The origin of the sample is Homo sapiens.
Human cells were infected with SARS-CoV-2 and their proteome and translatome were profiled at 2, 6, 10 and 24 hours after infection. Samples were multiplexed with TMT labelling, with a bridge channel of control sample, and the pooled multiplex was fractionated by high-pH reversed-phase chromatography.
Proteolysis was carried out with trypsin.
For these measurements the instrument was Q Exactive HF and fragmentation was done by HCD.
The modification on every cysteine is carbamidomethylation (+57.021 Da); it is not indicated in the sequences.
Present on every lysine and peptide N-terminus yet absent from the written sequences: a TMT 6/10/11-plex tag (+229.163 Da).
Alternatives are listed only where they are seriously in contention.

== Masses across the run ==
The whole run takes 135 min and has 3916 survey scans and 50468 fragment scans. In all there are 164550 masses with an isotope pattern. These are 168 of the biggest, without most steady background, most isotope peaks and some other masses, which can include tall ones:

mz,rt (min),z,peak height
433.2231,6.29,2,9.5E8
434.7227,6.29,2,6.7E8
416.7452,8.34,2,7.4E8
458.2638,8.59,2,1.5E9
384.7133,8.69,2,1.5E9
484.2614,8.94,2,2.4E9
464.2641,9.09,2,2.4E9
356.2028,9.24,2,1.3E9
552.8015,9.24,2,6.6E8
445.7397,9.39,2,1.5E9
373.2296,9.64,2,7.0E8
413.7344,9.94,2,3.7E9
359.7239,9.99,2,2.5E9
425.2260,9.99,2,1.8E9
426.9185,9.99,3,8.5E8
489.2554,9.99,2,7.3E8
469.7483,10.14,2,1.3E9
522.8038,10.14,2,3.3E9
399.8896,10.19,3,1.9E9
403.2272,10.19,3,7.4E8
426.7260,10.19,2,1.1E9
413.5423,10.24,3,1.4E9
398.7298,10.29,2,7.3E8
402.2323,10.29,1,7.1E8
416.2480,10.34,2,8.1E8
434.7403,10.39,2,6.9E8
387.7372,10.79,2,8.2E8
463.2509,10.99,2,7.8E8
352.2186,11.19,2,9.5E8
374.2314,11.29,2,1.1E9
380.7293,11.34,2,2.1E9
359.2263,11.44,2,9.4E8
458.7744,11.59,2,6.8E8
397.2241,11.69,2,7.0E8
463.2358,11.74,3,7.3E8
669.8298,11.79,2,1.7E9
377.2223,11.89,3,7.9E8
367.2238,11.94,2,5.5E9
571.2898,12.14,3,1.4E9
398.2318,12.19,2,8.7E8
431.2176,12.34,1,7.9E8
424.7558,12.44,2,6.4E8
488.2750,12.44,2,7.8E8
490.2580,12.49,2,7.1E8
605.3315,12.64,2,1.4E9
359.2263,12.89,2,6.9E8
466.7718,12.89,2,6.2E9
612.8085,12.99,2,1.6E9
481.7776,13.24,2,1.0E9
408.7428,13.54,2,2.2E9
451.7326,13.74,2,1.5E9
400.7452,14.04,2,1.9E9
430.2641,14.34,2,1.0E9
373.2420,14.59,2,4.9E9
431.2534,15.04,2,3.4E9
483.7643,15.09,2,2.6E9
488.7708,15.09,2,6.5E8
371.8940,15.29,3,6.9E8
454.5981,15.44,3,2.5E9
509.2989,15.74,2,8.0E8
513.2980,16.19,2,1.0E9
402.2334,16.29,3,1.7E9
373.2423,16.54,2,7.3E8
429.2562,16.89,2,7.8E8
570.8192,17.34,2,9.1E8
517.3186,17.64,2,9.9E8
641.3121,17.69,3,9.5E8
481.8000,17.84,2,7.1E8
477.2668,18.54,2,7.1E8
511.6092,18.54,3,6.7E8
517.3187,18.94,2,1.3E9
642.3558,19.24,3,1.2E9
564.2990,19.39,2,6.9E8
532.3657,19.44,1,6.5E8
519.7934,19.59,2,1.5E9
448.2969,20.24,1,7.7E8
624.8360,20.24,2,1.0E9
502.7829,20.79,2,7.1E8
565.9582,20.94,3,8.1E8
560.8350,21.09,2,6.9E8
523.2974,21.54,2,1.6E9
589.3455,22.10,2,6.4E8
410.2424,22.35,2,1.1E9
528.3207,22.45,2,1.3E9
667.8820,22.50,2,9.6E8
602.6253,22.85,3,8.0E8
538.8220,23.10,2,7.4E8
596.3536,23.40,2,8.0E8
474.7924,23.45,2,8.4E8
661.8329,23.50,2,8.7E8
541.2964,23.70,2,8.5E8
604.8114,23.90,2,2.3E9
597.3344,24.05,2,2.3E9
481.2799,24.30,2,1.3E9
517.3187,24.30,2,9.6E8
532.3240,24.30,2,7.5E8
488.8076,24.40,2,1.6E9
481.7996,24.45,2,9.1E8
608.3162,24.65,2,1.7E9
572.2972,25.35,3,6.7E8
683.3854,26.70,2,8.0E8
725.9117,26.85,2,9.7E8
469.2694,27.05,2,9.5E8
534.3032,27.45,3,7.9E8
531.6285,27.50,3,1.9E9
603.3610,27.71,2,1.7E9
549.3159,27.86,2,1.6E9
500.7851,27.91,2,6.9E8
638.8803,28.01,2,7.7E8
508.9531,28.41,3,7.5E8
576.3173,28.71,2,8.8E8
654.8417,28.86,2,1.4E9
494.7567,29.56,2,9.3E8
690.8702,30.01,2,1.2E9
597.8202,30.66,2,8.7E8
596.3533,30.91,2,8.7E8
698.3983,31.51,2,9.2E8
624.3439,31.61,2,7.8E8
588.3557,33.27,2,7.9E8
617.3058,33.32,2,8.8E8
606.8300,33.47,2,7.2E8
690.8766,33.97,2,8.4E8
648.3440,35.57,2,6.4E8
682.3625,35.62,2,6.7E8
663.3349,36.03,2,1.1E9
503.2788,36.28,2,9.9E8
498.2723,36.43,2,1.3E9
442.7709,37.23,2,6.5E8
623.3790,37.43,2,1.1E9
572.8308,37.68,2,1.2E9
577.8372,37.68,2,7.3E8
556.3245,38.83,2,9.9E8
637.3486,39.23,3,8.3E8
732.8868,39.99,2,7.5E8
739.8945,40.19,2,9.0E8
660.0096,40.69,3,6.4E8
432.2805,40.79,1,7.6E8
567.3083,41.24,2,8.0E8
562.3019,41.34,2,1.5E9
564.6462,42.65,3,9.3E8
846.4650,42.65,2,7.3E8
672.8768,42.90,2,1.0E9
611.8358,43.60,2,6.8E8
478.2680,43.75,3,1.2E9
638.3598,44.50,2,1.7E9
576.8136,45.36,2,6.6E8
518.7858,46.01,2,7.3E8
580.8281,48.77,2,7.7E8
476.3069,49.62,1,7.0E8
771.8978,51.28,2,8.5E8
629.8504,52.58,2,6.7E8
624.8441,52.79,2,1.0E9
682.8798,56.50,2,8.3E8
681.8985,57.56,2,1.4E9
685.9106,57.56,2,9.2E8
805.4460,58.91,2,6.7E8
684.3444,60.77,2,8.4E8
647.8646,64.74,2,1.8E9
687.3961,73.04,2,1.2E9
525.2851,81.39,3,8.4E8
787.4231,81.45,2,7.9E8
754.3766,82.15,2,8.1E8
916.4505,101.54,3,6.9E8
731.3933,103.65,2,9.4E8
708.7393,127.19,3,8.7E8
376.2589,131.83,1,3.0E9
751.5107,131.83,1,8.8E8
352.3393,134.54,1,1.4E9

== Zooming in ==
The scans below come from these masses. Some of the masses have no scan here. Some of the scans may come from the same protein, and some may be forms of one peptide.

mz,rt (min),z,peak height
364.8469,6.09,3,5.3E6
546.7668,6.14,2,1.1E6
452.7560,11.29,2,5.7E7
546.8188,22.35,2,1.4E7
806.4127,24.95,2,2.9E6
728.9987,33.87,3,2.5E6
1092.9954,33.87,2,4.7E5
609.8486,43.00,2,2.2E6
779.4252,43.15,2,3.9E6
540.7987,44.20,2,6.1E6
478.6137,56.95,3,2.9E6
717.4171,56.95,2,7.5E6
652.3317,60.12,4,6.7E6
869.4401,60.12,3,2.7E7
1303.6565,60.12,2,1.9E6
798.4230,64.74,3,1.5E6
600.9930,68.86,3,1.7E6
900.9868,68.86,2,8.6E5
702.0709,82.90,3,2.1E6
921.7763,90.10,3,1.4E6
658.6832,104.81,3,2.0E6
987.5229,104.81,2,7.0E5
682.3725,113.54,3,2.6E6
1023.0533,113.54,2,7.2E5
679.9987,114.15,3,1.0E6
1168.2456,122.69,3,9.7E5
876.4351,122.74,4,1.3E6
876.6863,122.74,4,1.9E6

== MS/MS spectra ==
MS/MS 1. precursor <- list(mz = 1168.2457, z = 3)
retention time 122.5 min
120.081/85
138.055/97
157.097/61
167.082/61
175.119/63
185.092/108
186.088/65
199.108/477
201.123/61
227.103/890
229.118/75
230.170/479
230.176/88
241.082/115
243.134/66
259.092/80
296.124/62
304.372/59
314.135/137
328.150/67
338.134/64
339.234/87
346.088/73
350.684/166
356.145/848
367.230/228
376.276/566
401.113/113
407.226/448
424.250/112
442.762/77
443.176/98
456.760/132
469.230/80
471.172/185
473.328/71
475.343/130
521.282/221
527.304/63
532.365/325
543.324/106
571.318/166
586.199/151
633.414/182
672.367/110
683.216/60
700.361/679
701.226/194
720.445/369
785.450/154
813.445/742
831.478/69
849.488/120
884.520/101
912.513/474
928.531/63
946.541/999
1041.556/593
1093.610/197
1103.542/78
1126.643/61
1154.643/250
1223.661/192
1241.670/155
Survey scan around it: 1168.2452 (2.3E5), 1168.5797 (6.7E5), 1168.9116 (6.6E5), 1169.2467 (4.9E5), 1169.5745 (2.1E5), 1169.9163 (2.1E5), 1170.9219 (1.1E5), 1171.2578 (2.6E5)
Proposed peptide: HGFELVELSPEELPEEDDDFPESTGVK
Match confidence: 0.99
Source protein: Alpha- and gamma-adaptin-binding protein p34 (AAGAB, Q6PD74)
Fragment assignments:
120.081	immonium F
157.097	int. GV
167.082	int. SP-H2O
185.092	int. SP
199.108	int. PE-CO
201.123	int. LS
227.103	int. PE
229.118	int. VE
230.170	intact tag
241.082	int. EE-H2O
243.134	int. EL
259.092	int. EE
296.124	int. SPE-H2O
314.135	int. SPE
338.134	int. PEE-H2O
339.234	a1
346.088	int. DDD
350.684	b4++
356.145	int. PEE
367.230	b1
376.276	y1
407.226	b5++
424.250	b2
443.176	int. SPEE
456.760	b6++
469.230	int. PEEL
471.172	int. PEED
475.343	y2
521.282	b7++
532.365	y3
543.324	a3
571.318	b3
586.199	int. PEEDD
633.414	y4
672.367	a4
700.361	b4
701.226	int. PEEDDD
720.445	y5
785.450	a5
813.445	b5
831.478	y6-H2O
849.488	y6
884.520	a6
912.513	b6
928.531	y7-H2O
946.541	y7
1041.556	b7
1093.610	y8
1126.643	a8
1154.643	b8
1223.661	b9-H2O
1241.670	b9

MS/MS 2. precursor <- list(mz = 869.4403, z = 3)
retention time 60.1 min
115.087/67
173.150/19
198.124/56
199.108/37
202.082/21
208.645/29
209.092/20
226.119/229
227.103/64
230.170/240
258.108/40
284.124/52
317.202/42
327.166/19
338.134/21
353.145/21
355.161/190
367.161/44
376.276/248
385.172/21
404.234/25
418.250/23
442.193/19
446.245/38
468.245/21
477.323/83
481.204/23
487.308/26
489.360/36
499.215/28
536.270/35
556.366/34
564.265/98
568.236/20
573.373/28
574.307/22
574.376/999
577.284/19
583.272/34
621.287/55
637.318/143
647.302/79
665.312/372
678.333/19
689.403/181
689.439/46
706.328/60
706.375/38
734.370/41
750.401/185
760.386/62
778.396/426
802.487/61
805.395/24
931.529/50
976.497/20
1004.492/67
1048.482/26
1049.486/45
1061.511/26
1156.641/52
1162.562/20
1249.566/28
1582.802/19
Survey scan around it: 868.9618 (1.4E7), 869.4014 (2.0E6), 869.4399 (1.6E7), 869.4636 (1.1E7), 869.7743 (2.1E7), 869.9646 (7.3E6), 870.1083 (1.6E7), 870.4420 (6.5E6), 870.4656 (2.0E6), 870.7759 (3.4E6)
Proposed peptide: SSCTLPEGTNSSPQEIDPTK
Match confidence: 0.99
Source protein: Transmembrane 9 superfamily member 4 (TM9SF4, Q92544)
Fragment assignments:
198.124	int. PQ-CO
199.108	int. PT
202.082	int. NS
209.092	int. PE-H2O
226.119	int. PQ
227.103	int. PE
230.170	intact tag
258.108	int. QE
284.124	int. PEG
317.202	b1
355.161	int. PQE
376.276	y1
385.172	int. PEGT
404.234	b2
442.193	int. SPQE
468.245	int. PQEI
477.323	y2
499.215	int. PEGTN
536.270	a3
556.366	y3-H2O
564.265	b3
574.376	y3
583.272	int. PQEID
637.318	a4
647.302	b4-H2O
665.312	b4
689.403	y4
750.401	a5
760.386	b5-H2O
778.396	b5
802.487	y5
931.529	y6
976.497	a7
1004.492	b7
1061.511	b8
1156.641	y8
1162.562	b9
Probably mixed in: SEMEVQDAELK, charge 2, m/z 868.96; its peaks: b2 446.245, y2 489.360, b3 577.284, y4 689.439, b4 706.328, b5 805.395, b7 1048.482

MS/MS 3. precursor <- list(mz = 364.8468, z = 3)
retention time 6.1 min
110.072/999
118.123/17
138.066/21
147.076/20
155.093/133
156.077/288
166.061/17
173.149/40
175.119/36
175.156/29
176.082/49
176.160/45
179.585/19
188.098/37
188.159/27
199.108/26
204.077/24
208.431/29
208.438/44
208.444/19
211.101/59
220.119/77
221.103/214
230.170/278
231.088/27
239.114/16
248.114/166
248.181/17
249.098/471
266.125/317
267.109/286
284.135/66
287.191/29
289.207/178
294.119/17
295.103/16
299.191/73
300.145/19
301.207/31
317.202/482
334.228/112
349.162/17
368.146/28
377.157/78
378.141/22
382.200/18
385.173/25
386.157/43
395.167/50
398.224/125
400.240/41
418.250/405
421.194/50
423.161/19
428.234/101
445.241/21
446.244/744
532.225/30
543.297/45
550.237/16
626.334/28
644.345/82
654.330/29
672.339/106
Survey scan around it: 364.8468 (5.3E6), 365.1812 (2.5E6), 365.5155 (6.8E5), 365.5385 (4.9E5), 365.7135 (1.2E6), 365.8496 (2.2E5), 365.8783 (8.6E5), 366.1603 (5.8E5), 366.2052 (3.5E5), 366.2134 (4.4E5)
Proposed peptide: SEPEHQH
Match confidence: 0.99
Source protein: Lysophosphatidylserine lipase ABHD12 (ABHD12, Q8N2K0)
Fragment assignments:
110.072	immonium H
138.066	y1-H2O
156.077	y1
211.101	y3++
230.170	intact tag
266.125	y2-H2O
267.109	y2-NH3
284.135	y2
289.207	a1
317.202	b1
377.157	int. EHQ-H2O
395.167	int. EHQ
418.250	a2
421.194	y3
428.234	b2-H2O
446.244	b2
532.225	y4-H2O
543.297	b3
550.237	y4
644.345	a4
654.330	b4-H2O
672.339	b4

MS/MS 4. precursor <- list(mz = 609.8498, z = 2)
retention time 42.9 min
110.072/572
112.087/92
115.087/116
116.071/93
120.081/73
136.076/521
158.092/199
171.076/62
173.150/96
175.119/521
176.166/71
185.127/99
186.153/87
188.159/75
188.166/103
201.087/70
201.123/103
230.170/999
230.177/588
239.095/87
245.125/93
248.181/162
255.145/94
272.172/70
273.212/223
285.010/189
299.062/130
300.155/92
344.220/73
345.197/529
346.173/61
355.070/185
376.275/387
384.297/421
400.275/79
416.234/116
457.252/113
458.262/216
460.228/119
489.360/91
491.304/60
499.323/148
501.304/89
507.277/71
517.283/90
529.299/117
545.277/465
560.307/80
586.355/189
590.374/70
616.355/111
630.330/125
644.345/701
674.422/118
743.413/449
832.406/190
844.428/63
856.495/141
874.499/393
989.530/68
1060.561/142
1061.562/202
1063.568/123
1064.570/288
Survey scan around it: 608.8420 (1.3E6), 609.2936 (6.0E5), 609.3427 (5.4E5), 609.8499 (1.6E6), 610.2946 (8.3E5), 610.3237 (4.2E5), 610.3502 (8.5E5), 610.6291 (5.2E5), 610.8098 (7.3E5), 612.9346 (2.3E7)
Proposed peptide: DAEVVLTSR
Match confidence: 0.99
Source protein: Twinkle mtDNA helicase (TWNK, Q96RR1)
Fragment assignments:
112.087	immonium R-NH3
158.092	y1-NH3
175.119	y1
230.170	intact tag
245.125	y2-NH3
300.155	int. AEV
345.197	b1
346.173	y3-NH3
416.234	b2
517.283	a3
545.277	b3
644.345	b4
674.422	y6
743.413	b5
856.495	b6
874.499	y8

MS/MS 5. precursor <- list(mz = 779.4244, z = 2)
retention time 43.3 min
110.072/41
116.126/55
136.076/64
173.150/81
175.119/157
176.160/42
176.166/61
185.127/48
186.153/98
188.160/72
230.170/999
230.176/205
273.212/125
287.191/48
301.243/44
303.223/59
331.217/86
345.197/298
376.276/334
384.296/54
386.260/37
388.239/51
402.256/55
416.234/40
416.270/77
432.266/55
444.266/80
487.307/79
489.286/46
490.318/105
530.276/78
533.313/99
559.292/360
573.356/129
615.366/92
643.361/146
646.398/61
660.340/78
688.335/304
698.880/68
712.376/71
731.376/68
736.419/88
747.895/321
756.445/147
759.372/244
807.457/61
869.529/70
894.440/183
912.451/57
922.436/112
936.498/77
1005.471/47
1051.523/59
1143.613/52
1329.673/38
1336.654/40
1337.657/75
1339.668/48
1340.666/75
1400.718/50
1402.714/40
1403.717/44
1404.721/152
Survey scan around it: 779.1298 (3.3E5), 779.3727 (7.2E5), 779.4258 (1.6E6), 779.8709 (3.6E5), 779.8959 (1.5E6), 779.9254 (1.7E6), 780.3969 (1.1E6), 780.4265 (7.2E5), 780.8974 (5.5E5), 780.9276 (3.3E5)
Proposed peptide: TTTIYEEDK
Match confidence: 0.90
Source protein: Kinesin-like protein KIF23 (KIF23, Q02241)
Fragment assignments:
136.076	immonium Y
230.170	intact tag
303.223	a1
331.217	b1
376.276	y1
432.266	b2
533.313	b3
646.398	b4
731.376	y4-H2O
894.440	y5-H2O
912.451	y5
Probably mixed in: GEGGILINSQGER, charge 2, m/z 779.92; its peaks: y1 175.119, b2 416.234, b4 530.276, b5 643.361, b6 756.445, b7 869.529, y11 1143.613

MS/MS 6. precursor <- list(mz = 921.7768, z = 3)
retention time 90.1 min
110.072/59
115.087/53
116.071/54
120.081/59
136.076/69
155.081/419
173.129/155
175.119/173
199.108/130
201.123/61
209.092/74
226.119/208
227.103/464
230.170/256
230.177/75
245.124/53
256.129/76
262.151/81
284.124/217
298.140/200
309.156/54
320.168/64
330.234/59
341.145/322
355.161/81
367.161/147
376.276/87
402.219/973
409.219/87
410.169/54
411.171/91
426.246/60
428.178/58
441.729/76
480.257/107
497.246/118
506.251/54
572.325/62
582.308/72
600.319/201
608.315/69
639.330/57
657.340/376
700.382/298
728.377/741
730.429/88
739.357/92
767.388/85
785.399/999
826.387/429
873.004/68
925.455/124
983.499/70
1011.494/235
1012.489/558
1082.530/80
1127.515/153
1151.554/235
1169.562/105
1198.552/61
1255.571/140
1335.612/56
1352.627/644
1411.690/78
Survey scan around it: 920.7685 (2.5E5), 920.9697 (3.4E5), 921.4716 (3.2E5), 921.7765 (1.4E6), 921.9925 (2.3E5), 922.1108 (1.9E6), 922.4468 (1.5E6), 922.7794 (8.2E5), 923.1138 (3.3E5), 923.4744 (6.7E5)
Proposed peptide: GDPTGAGPEASLEPGADSVSMQAFSR
Match confidence: 0.99
Source protein: RNA-binding protein 10 (RBM10, P98175)
Fragment assignments:
120.081	immonium F
155.081	int. GP
173.129	int. SL-CO
175.119	y1
199.108	int. PT
201.123	int. SL
209.092	int. PE-H2O
226.119	int. AGP
227.103	int. PE
230.170	intact tag
245.124	y2-NH3
256.129	int. PTG
262.151	y2
284.124	int. GPE
298.140	int. PEA
341.145	int. PGAD
355.161	int. AGPE
402.219	b2
409.219	y3
428.178	int. PGADS
480.257	y4
572.325	a4
582.308	b4-H2O
600.319	b4
608.315	y5
639.330	b5-H2O
657.340	b5
700.382	a6
728.377	b6
739.357	y6
767.388	b7-H2O
785.399	b7
826.387	y7
925.455	y8
983.499	a9
1011.494	b9
1012.489	y9
1082.530	b10
1127.515	y10
1151.554	b11-H2O
1169.562	b11
1198.552	y11
1255.571	y12
1352.627	y13
1411.690	b13

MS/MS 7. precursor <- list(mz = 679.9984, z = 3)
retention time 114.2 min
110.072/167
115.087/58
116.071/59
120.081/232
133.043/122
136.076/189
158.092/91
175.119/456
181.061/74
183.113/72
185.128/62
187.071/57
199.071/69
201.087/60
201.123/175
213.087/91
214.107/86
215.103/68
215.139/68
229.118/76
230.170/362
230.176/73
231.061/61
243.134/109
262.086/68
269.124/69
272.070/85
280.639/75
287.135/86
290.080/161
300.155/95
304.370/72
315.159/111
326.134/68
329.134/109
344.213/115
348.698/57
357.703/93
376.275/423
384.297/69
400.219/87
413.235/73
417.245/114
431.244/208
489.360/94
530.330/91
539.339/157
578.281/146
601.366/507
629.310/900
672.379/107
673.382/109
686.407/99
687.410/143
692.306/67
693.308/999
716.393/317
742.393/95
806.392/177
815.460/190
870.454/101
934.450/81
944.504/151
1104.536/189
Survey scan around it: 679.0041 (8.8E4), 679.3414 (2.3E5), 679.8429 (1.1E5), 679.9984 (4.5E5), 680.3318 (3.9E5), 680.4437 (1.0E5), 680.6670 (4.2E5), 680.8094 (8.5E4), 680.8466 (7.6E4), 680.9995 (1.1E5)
Proposed peptide: NSM[+15.9949]DIQCEVDALLER
Match confidence: 0.99
Source protein: Kinesin-like protein KIF23 (KIF23, Q02241)
Fragment assignments:
133.043	immonium C(cam)
158.092	y1-NH3
175.119	y1
185.128	int. AL
187.071	int. DA
201.123	int. DI-CO
215.103	int. VD
215.139	int. LE-CO
229.118	int. DI
230.170	intact tag
243.134	int. LE
262.086	int. CE-CO
272.070	int. CE-H2O
287.135	y2-NH3
290.080	int. CE
300.155	int. DAL
344.213	b1
400.219	y3-NH3
413.235	b2-H2O
417.245	y3
431.244	b2
530.330	y4
578.281	b3
601.366	y5
629.310	b4-CH4SO
693.308	b4
716.393	y6
742.393	b5-CH4SO
806.392	b5
815.460	y7
870.454	b6-CH4SO
934.450	b6
944.504	y8
1104.536	y9

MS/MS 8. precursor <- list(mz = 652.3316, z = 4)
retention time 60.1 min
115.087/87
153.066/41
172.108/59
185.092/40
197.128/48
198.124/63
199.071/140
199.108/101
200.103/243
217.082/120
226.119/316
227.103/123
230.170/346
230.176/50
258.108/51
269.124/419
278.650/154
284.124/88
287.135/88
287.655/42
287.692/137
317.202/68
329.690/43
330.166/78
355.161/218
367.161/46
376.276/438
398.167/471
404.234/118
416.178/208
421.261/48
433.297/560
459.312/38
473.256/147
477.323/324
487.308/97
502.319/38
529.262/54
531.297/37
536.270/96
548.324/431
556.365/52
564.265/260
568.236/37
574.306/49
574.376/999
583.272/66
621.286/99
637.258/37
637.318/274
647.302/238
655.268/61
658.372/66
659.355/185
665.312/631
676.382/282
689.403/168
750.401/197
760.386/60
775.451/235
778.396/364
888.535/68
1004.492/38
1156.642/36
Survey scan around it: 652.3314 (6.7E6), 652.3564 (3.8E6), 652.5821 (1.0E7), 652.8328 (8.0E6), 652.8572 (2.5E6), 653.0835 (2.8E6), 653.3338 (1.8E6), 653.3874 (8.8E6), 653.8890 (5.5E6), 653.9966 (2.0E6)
The same neutral mass as scan 2, at another charge and at about the same time. Recurring here: scan 2's b4, b5, b7, y1, y2, y3, y4 and y8.
Proposed peptide: SSCTLPEGTNSSPQEIDPTK
Match confidence: 0.99
Source protein: Transmembrane 9 superfamily member 4 (TM9SF4, Q92544)
Fragment assignments:
230.170	intact tag
284.124	int. PEG
287.692	y3++
317.202	b1
355.161	int. PQE
376.276	y1
404.234	b2
459.312	y2-H2O
477.323	y2
536.270	a3
556.365	y3-H2O
564.265	b3
574.376	y3
583.272	int. PQEID
637.318	a4
647.302	b4-H2O
665.312	b4
689.403	y4
750.401	a5
760.386	b5-H2O
778.396	b5
1004.492	b7
1156.642	y8

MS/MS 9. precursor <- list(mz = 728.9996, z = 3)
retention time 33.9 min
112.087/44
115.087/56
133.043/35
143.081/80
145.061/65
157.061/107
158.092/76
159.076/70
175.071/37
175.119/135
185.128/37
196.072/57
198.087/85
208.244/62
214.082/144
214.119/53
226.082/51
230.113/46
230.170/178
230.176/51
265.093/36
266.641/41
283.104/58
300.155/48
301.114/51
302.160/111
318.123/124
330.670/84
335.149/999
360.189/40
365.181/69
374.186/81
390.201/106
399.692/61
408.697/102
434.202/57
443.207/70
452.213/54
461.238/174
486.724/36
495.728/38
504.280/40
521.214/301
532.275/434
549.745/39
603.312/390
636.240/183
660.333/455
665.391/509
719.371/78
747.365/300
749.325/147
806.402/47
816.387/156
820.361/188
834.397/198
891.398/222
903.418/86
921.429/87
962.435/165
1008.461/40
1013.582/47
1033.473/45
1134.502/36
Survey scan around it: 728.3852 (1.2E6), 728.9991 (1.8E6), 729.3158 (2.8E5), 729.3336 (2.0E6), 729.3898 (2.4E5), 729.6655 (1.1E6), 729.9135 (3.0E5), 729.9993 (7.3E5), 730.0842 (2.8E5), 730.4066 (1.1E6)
Proposed peptide: CAAAGSSSSGSAAAALDADCR
Match confidence: 0.99
Source protein: Lysophosphatidylserine lipase ABHD12 (ABHD12, Q8N2K0)
Fragment assignments:
112.087	immonium R-NH3
115.087	int. AA-CO
133.043	immonium C(cam)
143.081	int. AA
145.061	int. GS
157.061	int. SS-H2O
158.092	y1-NH3
159.076	int. SA
175.071	int. SS
175.119	y1
185.128	int. AL
214.119	int. AAA
230.113	int. SAA
230.170	intact tag
300.155	int. ALD
318.123	y2-NH3
335.149	y2
390.201	b1
461.238	b2
504.280	a3
521.214	y4
532.275	b3
603.312	b4
636.240	y5
660.333	b5
719.371	a6
747.365	b6
749.325	y6
806.402	a7
816.387	b7-H2O
820.361	y7
834.397	b7
891.398	y8
903.418	b8-H2O
921.429	b8
962.435	y9
1008.461	b9
1033.473	y10
1134.502	b11-H2O

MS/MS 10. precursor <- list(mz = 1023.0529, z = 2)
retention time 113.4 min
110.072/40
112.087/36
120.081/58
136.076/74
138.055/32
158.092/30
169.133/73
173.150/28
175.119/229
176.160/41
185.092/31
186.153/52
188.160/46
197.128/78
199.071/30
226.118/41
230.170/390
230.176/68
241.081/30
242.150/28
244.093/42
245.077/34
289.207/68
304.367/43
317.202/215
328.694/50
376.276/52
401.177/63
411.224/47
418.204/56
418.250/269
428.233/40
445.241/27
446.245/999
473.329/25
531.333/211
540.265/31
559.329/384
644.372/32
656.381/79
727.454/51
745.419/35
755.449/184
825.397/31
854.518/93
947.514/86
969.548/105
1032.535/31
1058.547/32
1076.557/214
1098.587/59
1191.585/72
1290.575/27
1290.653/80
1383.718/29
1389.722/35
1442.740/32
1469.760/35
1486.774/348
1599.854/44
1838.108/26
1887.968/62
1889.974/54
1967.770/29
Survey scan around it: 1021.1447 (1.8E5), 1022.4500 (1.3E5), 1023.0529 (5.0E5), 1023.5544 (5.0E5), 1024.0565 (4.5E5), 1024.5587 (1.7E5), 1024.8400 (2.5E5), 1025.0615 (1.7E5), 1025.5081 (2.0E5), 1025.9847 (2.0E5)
Proposed peptide: SELPVVDETTTLLNER
Match confidence: 0.99
Source protein: Metal transporter CNNM4 (CNNM4, Q6P4Q7)
Fragment assignments:
112.087	immonium R-NH3
158.092	y1-NH3
169.133	int. PV-CO
175.119	y1
197.128	int. PV
230.170	intact tag
244.093	int. NE
245.077	int. DE
289.207	a1
317.202	b1
401.177	y3-NH3
411.224	int. PVVD
418.204	y3
418.250	a2
428.233	b2-H2O
446.245	b2
531.333	a3
540.265	int. PVVDE
559.329	b3
644.372	y5
656.381	b4
727.454	a5
745.419	y6
755.449	b5
854.518	b6
947.514	y8
969.548	b7
1058.547	y9-H2O
1076.557	y9
1098.587	b8
1191.585	y10
1290.653	y11
1383.718	b11-H2O
1389.722	y12
1469.760	y13-NH3
1486.774	y13
1599.854	y14

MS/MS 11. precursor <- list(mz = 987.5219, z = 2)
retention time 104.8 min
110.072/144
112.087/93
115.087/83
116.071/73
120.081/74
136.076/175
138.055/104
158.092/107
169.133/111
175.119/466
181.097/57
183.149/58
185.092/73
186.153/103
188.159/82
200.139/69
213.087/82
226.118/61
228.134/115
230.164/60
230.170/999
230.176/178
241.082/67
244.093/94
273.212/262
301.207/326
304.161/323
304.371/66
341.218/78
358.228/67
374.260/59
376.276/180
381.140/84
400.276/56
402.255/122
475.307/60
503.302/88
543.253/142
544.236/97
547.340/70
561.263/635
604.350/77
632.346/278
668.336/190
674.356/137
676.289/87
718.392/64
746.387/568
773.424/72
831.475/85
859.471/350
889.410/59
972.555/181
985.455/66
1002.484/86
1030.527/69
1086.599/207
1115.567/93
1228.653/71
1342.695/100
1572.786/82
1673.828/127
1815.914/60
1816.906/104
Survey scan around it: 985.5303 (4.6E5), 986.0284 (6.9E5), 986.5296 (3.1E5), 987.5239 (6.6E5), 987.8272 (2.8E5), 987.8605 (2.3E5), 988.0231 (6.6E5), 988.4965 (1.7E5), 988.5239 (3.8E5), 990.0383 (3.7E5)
Proposed peptide: ATTENLLNLVDQEER
Match confidence: 0.99
Source protein: TGF-beta-activated kinase 1 and MAP3K7-binding protein 3 (TAB3, Q8N5C8)
Fragment assignments:
112.087	immonium R-NH3
158.092	y1-NH3
175.119	y1
200.139	int. NL-CO
228.134	int. NL
230.170	intact tag
244.093	int. EN
273.212	a1
301.207	b1
304.161	y2
341.218	int. NLL
374.260	a2
402.255	b2
475.307	a3
503.302	b3
543.253	y4-H2O
544.236	y4-NH3
561.263	y4
604.350	a4
632.346	b4
676.289	y5
718.392	a5
746.387	b5
831.475	a6
859.471	b6
972.555	b7
985.455	y8-NH3
1002.484	y8
1086.599	b8
1115.567	y9
1228.653	y10
1342.695	y11
1572.786	y13
1673.828	y14

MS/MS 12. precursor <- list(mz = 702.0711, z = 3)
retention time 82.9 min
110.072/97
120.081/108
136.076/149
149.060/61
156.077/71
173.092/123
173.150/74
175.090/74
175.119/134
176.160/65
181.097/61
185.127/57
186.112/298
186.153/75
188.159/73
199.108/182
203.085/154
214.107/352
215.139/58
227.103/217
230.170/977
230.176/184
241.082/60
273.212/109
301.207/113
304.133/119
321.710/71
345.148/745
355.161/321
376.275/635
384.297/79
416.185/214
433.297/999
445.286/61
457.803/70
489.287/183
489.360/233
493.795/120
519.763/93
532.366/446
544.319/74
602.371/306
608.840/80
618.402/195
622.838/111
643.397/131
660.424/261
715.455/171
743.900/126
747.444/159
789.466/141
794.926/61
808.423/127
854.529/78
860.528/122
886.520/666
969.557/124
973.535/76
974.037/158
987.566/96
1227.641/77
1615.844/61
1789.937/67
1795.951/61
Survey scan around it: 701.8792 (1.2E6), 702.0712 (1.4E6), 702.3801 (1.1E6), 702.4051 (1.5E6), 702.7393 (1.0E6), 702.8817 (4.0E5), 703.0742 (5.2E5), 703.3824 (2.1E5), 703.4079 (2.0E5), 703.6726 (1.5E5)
Proposed peptide: ASTLLRDEELEEIK
Match confidence: 0.99
Source protein: Calcineurin B homologous protein 1 (CHP1, Q99653)
Fragment assignments:
230.170	intact tag
273.212	a1
301.207	b1
376.275	y1
489.287	b3
489.360	y2
493.795	b7++
602.371	b4
618.402	y3
622.838	b9++
715.455	b5
743.900	b11++
747.444	y4
808.423	b12++
854.529	b6-NH3
860.528	y5
969.557	b7-NH3
1227.641	b9-NH3
1615.844	b12

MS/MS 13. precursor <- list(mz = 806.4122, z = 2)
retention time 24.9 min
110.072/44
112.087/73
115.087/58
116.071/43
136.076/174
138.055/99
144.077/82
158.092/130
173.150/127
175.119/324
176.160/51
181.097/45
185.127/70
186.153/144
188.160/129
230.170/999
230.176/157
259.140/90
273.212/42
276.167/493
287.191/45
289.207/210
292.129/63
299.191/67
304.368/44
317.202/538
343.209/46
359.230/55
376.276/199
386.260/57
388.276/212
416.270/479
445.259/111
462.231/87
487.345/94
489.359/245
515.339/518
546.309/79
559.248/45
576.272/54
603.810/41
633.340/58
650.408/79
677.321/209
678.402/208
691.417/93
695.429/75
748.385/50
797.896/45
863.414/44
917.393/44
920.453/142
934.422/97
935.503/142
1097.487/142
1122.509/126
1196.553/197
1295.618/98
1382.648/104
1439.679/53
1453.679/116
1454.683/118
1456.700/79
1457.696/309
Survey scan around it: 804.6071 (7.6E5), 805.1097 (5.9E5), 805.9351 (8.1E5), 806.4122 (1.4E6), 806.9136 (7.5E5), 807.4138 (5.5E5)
Proposed peptide: SVVYQETNGETR
Match confidence: 0.99
Source protein: Phosphoribosyl pyrophosphate synthase-associated protein 1 (PRPSAP1, Q14558)
Fragment assignments:
112.087	immonium R-NH3
136.076	immonium Y
158.092	y1-NH3
175.119	y1
230.170	intact tag
259.140	y2-NH3
276.167	y2
289.207	a1
292.129	int. YQ
317.202	b1
388.276	a2
416.270	b2
462.231	y4
487.345	a3
515.339	b3
559.248	y5-NH3
576.272	y5
650.408	a4
677.321	y6
678.402	b4
797.896	precursor-NH3++
917.393	y8-NH3
934.422	y8
935.503	b6
1097.487	y9
1196.553	y10
1295.618	y11

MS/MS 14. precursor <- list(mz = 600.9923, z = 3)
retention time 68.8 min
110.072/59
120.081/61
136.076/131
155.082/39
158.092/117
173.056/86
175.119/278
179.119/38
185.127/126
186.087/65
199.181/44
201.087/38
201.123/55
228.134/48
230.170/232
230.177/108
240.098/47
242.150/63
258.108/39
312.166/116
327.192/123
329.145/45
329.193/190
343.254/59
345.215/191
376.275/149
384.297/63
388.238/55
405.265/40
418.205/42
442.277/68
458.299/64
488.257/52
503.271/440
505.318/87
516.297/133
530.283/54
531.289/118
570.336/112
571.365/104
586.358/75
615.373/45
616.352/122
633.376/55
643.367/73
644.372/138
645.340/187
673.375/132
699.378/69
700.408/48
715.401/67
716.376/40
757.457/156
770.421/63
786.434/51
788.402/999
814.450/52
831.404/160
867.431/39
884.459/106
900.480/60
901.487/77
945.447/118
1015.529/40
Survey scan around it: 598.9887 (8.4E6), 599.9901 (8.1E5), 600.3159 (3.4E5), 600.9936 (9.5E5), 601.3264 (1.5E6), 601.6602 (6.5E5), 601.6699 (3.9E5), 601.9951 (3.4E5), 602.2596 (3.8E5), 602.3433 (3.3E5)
Proposed peptide: ASQEADNVLILQDR
Match confidence: 0.99
Source protein: Twinkle mtDNA helicase (TWNK, Q96RR1)
Fragment assignments:
158.092	y1-NH3
175.119	y1
230.170	intact tag
329.145	int. QEA
388.238	b2
418.205	y3
516.297	b3
531.289	y4
644.372	y5
645.340	b4
716.376	b5
757.457	y6
831.404	b6
945.447	b7
Probably mixed in: LLDENENLQEK, charge 3, m/z 601.67; its peaks: y1 376.275, y2 505.318, b3 571.365, y3 633.376, b4 700.408, b5 814.450

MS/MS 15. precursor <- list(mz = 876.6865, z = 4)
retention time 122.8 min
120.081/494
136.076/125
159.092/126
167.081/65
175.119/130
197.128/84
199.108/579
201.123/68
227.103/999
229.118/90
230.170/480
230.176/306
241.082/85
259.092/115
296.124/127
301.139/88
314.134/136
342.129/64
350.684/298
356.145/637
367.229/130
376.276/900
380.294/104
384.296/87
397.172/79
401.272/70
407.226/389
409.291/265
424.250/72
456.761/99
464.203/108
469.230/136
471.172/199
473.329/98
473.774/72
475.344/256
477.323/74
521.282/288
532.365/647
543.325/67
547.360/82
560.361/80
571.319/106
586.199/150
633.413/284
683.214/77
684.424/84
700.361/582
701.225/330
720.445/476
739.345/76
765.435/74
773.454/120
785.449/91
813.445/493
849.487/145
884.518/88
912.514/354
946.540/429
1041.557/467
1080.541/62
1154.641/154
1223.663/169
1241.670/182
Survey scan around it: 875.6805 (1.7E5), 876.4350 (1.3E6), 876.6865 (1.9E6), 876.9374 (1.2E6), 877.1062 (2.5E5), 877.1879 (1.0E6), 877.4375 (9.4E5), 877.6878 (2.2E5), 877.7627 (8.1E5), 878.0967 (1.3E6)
Proposed peptide: HGFELVELSPEELPEEDDDFPESTGVK at M+1
Match confidence: 0.99
Source protein: Alpha- and gamma-adaptin-binding protein p34 (AAGAB, Q6PD74)
Fragment assignments:
120.081	immonium F
199.108	int. PE-CO
201.123	int. LS
227.103	int. PE
229.118	int. VE
230.170	intact tag
241.082	int. EE-H2O
259.092	int. EE
296.124	int. SPE-H2O
314.134	int. SPE
350.684	b4++
356.145	int. PEE
367.229	b1
376.276	y1
407.226	b5++
424.250	b2
456.761	b6++
469.230	int. PEEL
471.172	int. PEED
473.774	y7++
475.344	y2
521.282	b7++
532.365	y3
543.325	a3
571.319	b3
586.199	int. PEEDD
633.413	y4
700.361	b4
701.225	int. PEEDDD
720.445	y5
785.449	a5
813.445	b5
849.487	y6
884.518	a6
912.514	b6
946.540	y7
1041.557	b7
1154.641	b8
1223.663	b9-H2O
1241.670	b9

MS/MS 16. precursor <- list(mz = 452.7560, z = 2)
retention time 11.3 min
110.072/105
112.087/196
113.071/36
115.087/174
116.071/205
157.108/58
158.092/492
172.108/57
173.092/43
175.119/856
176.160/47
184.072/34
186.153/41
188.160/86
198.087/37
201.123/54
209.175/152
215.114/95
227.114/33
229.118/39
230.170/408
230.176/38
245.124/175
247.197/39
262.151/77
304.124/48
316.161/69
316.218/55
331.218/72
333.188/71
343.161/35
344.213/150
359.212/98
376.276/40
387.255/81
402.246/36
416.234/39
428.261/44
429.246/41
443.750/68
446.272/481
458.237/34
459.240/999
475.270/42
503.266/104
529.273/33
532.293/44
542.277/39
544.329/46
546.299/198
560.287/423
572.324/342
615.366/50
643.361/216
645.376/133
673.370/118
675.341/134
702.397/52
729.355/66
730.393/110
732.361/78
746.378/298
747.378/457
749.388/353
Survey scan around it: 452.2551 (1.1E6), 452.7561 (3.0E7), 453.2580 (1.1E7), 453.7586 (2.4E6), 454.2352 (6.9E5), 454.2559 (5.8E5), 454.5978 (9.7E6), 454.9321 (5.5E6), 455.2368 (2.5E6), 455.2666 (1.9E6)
Proposed peptide: EGSGLGR
Match confidence: 0.95
Source protein: RNA-binding protein 10 (RBM10, P98175) (or a close relative)
Fragment assignments:
112.087	immonium R-NH3
157.108	y1-H2O
158.092	y1-NH3
175.119	y1
215.114	y2-NH3
230.170	intact tag
331.218	a1
359.212	b1
402.246	y4
416.234	b2
443.750	precursor-H2O++
475.270	a3
503.266	b3
529.273	y6-NH3
532.293	a4
542.277	b4-H2O
546.299	y6
560.287	b4
645.376	a5
673.370	b5
702.397	a6
730.393	b6

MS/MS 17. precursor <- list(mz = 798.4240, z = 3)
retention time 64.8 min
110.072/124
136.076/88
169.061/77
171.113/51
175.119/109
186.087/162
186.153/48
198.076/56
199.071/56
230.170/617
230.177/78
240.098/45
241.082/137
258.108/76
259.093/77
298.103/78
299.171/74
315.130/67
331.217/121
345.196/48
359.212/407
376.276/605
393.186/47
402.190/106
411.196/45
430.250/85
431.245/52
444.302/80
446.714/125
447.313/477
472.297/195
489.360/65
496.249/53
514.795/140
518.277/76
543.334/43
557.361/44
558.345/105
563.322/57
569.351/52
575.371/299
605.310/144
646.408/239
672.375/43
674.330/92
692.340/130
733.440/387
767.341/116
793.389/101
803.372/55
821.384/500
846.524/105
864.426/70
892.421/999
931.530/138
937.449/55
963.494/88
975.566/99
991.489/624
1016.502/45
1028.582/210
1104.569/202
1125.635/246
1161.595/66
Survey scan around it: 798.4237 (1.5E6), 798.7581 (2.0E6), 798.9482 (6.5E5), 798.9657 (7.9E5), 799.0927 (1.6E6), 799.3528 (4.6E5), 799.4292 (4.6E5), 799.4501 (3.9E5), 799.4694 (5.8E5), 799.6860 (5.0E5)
Proposed peptide: SNSSSEAVLGQEELSAQAK
Match confidence: 0.99
Source protein: Rab11 family-interacting protein 5 (RAB11FIP5, Q9BXF6)
Fragment assignments:
171.113	int. AV
186.087	int. GQ
230.170	intact tag
240.098	int. QE-H2O
241.082	int. EE-H2O
258.108	int. QE
259.093	int. EE
299.171	int. LGQ
315.130	int. GQE
376.276	y1
431.245	b2
447.313	y2
518.277	b3
557.361	y3-H2O
558.345	y3-NH3
575.371	y3
605.310	b4
646.408	y4
674.330	b5-H2O
692.340	b5
733.440	y5
793.389	a6
803.372	b6-H2O
821.384	b6
846.524	y6
864.426	a7
892.421	b7
963.494	a8
975.566	y7
991.489	b8
1104.569	b9
1161.595	b10

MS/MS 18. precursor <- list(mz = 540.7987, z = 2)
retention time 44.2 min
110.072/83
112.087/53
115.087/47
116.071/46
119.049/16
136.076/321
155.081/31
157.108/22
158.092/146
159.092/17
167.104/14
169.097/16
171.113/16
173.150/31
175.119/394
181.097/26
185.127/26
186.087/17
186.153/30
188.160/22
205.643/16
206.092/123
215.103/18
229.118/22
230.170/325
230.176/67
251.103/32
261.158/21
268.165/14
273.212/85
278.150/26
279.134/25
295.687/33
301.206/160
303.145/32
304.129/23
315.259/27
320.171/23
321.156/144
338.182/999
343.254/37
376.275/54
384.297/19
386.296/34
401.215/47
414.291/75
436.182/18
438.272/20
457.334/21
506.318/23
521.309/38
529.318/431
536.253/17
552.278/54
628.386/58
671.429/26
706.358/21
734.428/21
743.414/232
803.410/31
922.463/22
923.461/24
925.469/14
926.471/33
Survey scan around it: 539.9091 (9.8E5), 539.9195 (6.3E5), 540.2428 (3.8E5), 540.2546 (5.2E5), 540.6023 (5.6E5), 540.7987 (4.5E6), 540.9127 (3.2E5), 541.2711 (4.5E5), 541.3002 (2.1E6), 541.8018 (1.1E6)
Proposed peptide: ALDVDYR
Match confidence: 0.99
Source protein: Crooked neck-like protein 1 (CRNKL1, Q9BZJ0)
Fragment assignments:
112.087	immonium R-NH3
136.076	immonium Y
157.108	y1-H2O
158.092	y1-NH3
175.119	y1
215.103	int. DV
229.118	int. LD
230.170	intact tag
273.212	a1
301.206	b1
320.171	y2-H2O
321.156	y2-NH3
338.182	y2
386.296	a2
414.291	b2
436.182	y3-NH3
529.318	b3
552.278	y4
628.386	b4
743.414	b5

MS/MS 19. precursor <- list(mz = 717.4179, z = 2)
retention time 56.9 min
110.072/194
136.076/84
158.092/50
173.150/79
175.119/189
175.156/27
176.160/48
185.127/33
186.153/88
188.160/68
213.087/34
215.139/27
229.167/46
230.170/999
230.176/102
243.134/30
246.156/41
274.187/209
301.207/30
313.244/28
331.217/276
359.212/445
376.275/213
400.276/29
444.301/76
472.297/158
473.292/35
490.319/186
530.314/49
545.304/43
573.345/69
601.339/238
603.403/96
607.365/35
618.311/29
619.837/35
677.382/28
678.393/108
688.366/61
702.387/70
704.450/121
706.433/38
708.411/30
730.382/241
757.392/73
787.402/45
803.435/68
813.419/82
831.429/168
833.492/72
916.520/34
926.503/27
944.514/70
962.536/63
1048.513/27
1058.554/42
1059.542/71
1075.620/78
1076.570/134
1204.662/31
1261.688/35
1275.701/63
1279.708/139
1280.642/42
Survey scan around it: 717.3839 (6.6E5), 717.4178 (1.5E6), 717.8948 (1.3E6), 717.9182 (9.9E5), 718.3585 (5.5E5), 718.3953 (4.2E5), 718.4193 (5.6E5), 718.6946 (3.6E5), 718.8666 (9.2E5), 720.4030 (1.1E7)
Proposed peptide: ELEETLNK
Match confidence: 0.99
Source protein: CLIP-associating protein 2 (CLASP2, O75122)
Fragment assignments:
215.139	int. TL
230.170	intact tag
243.134	int. LE
331.217	a1
359.212	b1
376.275	y1
444.301	a2
472.297	b2
473.292	y2-NH3
490.319	y2
573.345	a3
601.339	b3
603.403	y3
702.387	a4
704.450	y4
708.411	precursor-H2O++
730.382	b4
803.435	a5
813.419	b5-H2O
831.429	b5
833.492	y5
916.520	a6
926.503	b6-H2O
944.514	b6
962.536	y6
1058.554	b7
1075.620	y7

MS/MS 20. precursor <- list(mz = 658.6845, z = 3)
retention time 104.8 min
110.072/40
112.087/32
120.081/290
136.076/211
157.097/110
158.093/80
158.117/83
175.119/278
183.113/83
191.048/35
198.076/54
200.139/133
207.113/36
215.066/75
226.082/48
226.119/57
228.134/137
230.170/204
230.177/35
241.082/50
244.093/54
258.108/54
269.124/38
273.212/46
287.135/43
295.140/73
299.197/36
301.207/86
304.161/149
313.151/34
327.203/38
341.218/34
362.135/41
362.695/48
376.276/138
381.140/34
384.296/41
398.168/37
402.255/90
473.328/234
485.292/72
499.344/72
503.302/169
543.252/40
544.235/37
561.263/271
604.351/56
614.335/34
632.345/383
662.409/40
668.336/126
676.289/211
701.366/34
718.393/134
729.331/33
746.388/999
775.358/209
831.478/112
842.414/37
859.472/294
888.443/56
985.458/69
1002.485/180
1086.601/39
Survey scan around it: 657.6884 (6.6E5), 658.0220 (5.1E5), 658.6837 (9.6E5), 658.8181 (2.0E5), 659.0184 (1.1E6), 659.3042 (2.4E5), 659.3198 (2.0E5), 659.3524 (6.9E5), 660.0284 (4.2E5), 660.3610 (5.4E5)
The same neutral mass as scan 11, at another charge and at about the same time. The peaks in common include that scan's b5, b6, b8, y1, y2, y4, y5 and y8.
Proposed peptide: ATTENLLNLVDQEER
Match confidence: 0.99
Source protein: TGF-beta-activated kinase 1 and MAP3K7-binding protein 3 (TAB3, Q8N5C8)
Fragment assignments:
112.087	immonium R-NH3
158.093	y1-NH3
175.119	y1
200.139	int. NL-CO
226.082	int. EN-H2O
228.134	int. NL
230.170	intact tag
244.093	int. EN
258.108	int. QE
273.212	a1
287.135	y2-NH3
301.207	b1
304.161	y2
327.203	int. NLV
341.218	int. NLL
402.255	b2
485.292	b3-H2O
503.302	b3
543.252	y4-H2O
544.235	y4-NH3
561.263	y4
604.351	a4
614.335	b4-H2O
632.345	b4
676.289	y5
718.393	a5
746.388	b5
775.358	y6
831.478	a6
859.472	b6
888.443	y7
985.458	y8-NH3
1002.485	y8
1086.601	b8

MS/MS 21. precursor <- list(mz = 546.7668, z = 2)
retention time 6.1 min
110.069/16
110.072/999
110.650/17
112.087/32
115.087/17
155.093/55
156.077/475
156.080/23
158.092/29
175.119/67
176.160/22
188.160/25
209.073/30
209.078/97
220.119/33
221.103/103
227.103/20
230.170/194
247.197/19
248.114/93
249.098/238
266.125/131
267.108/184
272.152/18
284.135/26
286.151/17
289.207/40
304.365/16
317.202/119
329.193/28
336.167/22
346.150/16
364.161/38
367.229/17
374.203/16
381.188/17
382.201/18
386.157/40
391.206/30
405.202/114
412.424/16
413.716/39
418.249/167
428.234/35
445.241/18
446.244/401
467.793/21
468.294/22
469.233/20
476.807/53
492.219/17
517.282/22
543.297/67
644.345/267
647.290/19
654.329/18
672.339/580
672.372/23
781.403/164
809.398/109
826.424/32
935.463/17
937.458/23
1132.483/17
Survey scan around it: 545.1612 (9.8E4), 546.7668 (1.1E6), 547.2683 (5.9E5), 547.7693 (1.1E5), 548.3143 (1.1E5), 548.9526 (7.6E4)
Same neutral mass as scan 3, at another charge and at about the same time. Recurring here: that scan's b1, b2, b3, b4, y1 and y2.
Proposed peptide: SEPEHQH
Match confidence: 0.99
Source protein: Lysophosphatidylserine lipase ABHD12 (ABHD12, Q8N2K0)
Fragment assignments:
110.072	immonium H
156.077	y1
227.103	int. EP
230.170	intact tag
266.125	y2-H2O
267.108	y2-NH3
284.135	y2
289.207	a1
317.202	b1
346.150	int. PEH-H2O
364.161	int. PEH
405.202	b5++
418.249	a2
428.234	b2-H2O
446.244	b2
469.233	b6++
492.219	int. PEHQ
543.297	b3
644.345	a4
647.290	y5
654.329	b4-H2O
672.339	b4
781.403	a5
809.398	b5
937.458	b6

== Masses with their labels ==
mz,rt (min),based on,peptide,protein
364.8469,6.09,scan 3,SEPEHQH,ABHD12
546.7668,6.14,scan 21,SEPEHQH,ABHD12
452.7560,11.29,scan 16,EGSGLGR,RBM10 (or a close relative)
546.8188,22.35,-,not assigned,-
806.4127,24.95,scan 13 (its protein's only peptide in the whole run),SVVYQETNGETR,PRPSAP1 (rests on one peptide)
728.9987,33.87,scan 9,CAAAGSSSSGSAAAALDADCR,ABHD12
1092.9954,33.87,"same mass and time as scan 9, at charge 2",CAAAGSSSSGSAAAALDADCR,ABHD12
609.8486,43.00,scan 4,DAEVVLTSR,TWNK
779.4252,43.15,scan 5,TTTIYEEDK,KIF23
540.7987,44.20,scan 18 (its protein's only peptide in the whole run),ALDVDYR,CRNKL1 (rests on one peptide)
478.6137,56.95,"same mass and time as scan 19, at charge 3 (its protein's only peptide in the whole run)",ELEETLNK,CLASP2 (rests on one peptide)
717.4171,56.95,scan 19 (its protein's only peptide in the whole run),ELEETLNK,CLASP2 (rests on one peptide)
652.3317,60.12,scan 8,SSCTLPEGTNSSPQEIDPTK,TM9SF4
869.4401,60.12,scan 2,SSCTLPEGTNSSPQEIDPTK,TM9SF4
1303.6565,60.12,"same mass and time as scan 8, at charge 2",SSCTLPEGTNSSPQEIDPTK,TM9SF4
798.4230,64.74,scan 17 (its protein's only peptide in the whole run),SNSSSEAVLGQEELSAQAK,RAB11FIP5 (rests on one peptide)
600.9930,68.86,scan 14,ASQEADNVLILQDR,TWNK
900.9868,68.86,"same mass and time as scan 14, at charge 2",ASQEADNVLILQDR,TWNK
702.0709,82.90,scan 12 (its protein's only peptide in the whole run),ASTLLRDEELEEIK,CHP1 (rests on one peptide)
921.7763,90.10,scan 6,GDPTGAGPEASLEPGADSVSMQAFSR,RBM10
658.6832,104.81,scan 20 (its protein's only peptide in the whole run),ATTENLLNLVDQEER,TAB3 (rests on one peptide)
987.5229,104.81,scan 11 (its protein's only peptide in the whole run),ATTENLLNLVDQEER,TAB3 (rests on one peptide)
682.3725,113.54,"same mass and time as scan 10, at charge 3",SELPVVDETTTLLNER,CNNM4
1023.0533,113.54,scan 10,SELPVVDETTTLLNER,CNNM4
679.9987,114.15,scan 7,NSM[+15.9949]DIQCEVDALLER,KIF23
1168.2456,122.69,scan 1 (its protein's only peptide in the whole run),HGFELVELSPEELPEEDDDFPESTGVK,AAGAB (rests on one peptide)
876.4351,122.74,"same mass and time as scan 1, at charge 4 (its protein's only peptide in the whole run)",HGFELVELSPEELPEEDDDFPESTGVK,AAGAB (rests on one peptide)
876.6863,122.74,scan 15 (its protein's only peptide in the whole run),HGFELVELSPEELPEEDDDFPESTGVK at M+1,AAGAB (rests on one peptide)

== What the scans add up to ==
- Scans 3, 9 and 21: 2 peptides of Lysophosphatidylserine lipase ABHD12 (ABHD12, Q8N2K0). These scans cover residues 15-35 and 392-398 of its 398 residues.
- Scans 4 and 14: 2 peptides of Twinkle mtDNA helicase (TWNK, Q96RR1). These scans cover residues 257-265 and 579-592 of its 684 residues.
- Scans 5 and 7: 2 peptides of Kinesin-like protein KIF23 (KIF23, Q02241). These scans cover residues 159-173 and 578-586 of its 960 residues.
- Scans 6 and 16: 2 peptides of RNA-binding protein 10 (RBM10, P98175). These scans cover residues 473-498 and 873-879 of its 930 residues. 1 of the peptides could also come from a close relative.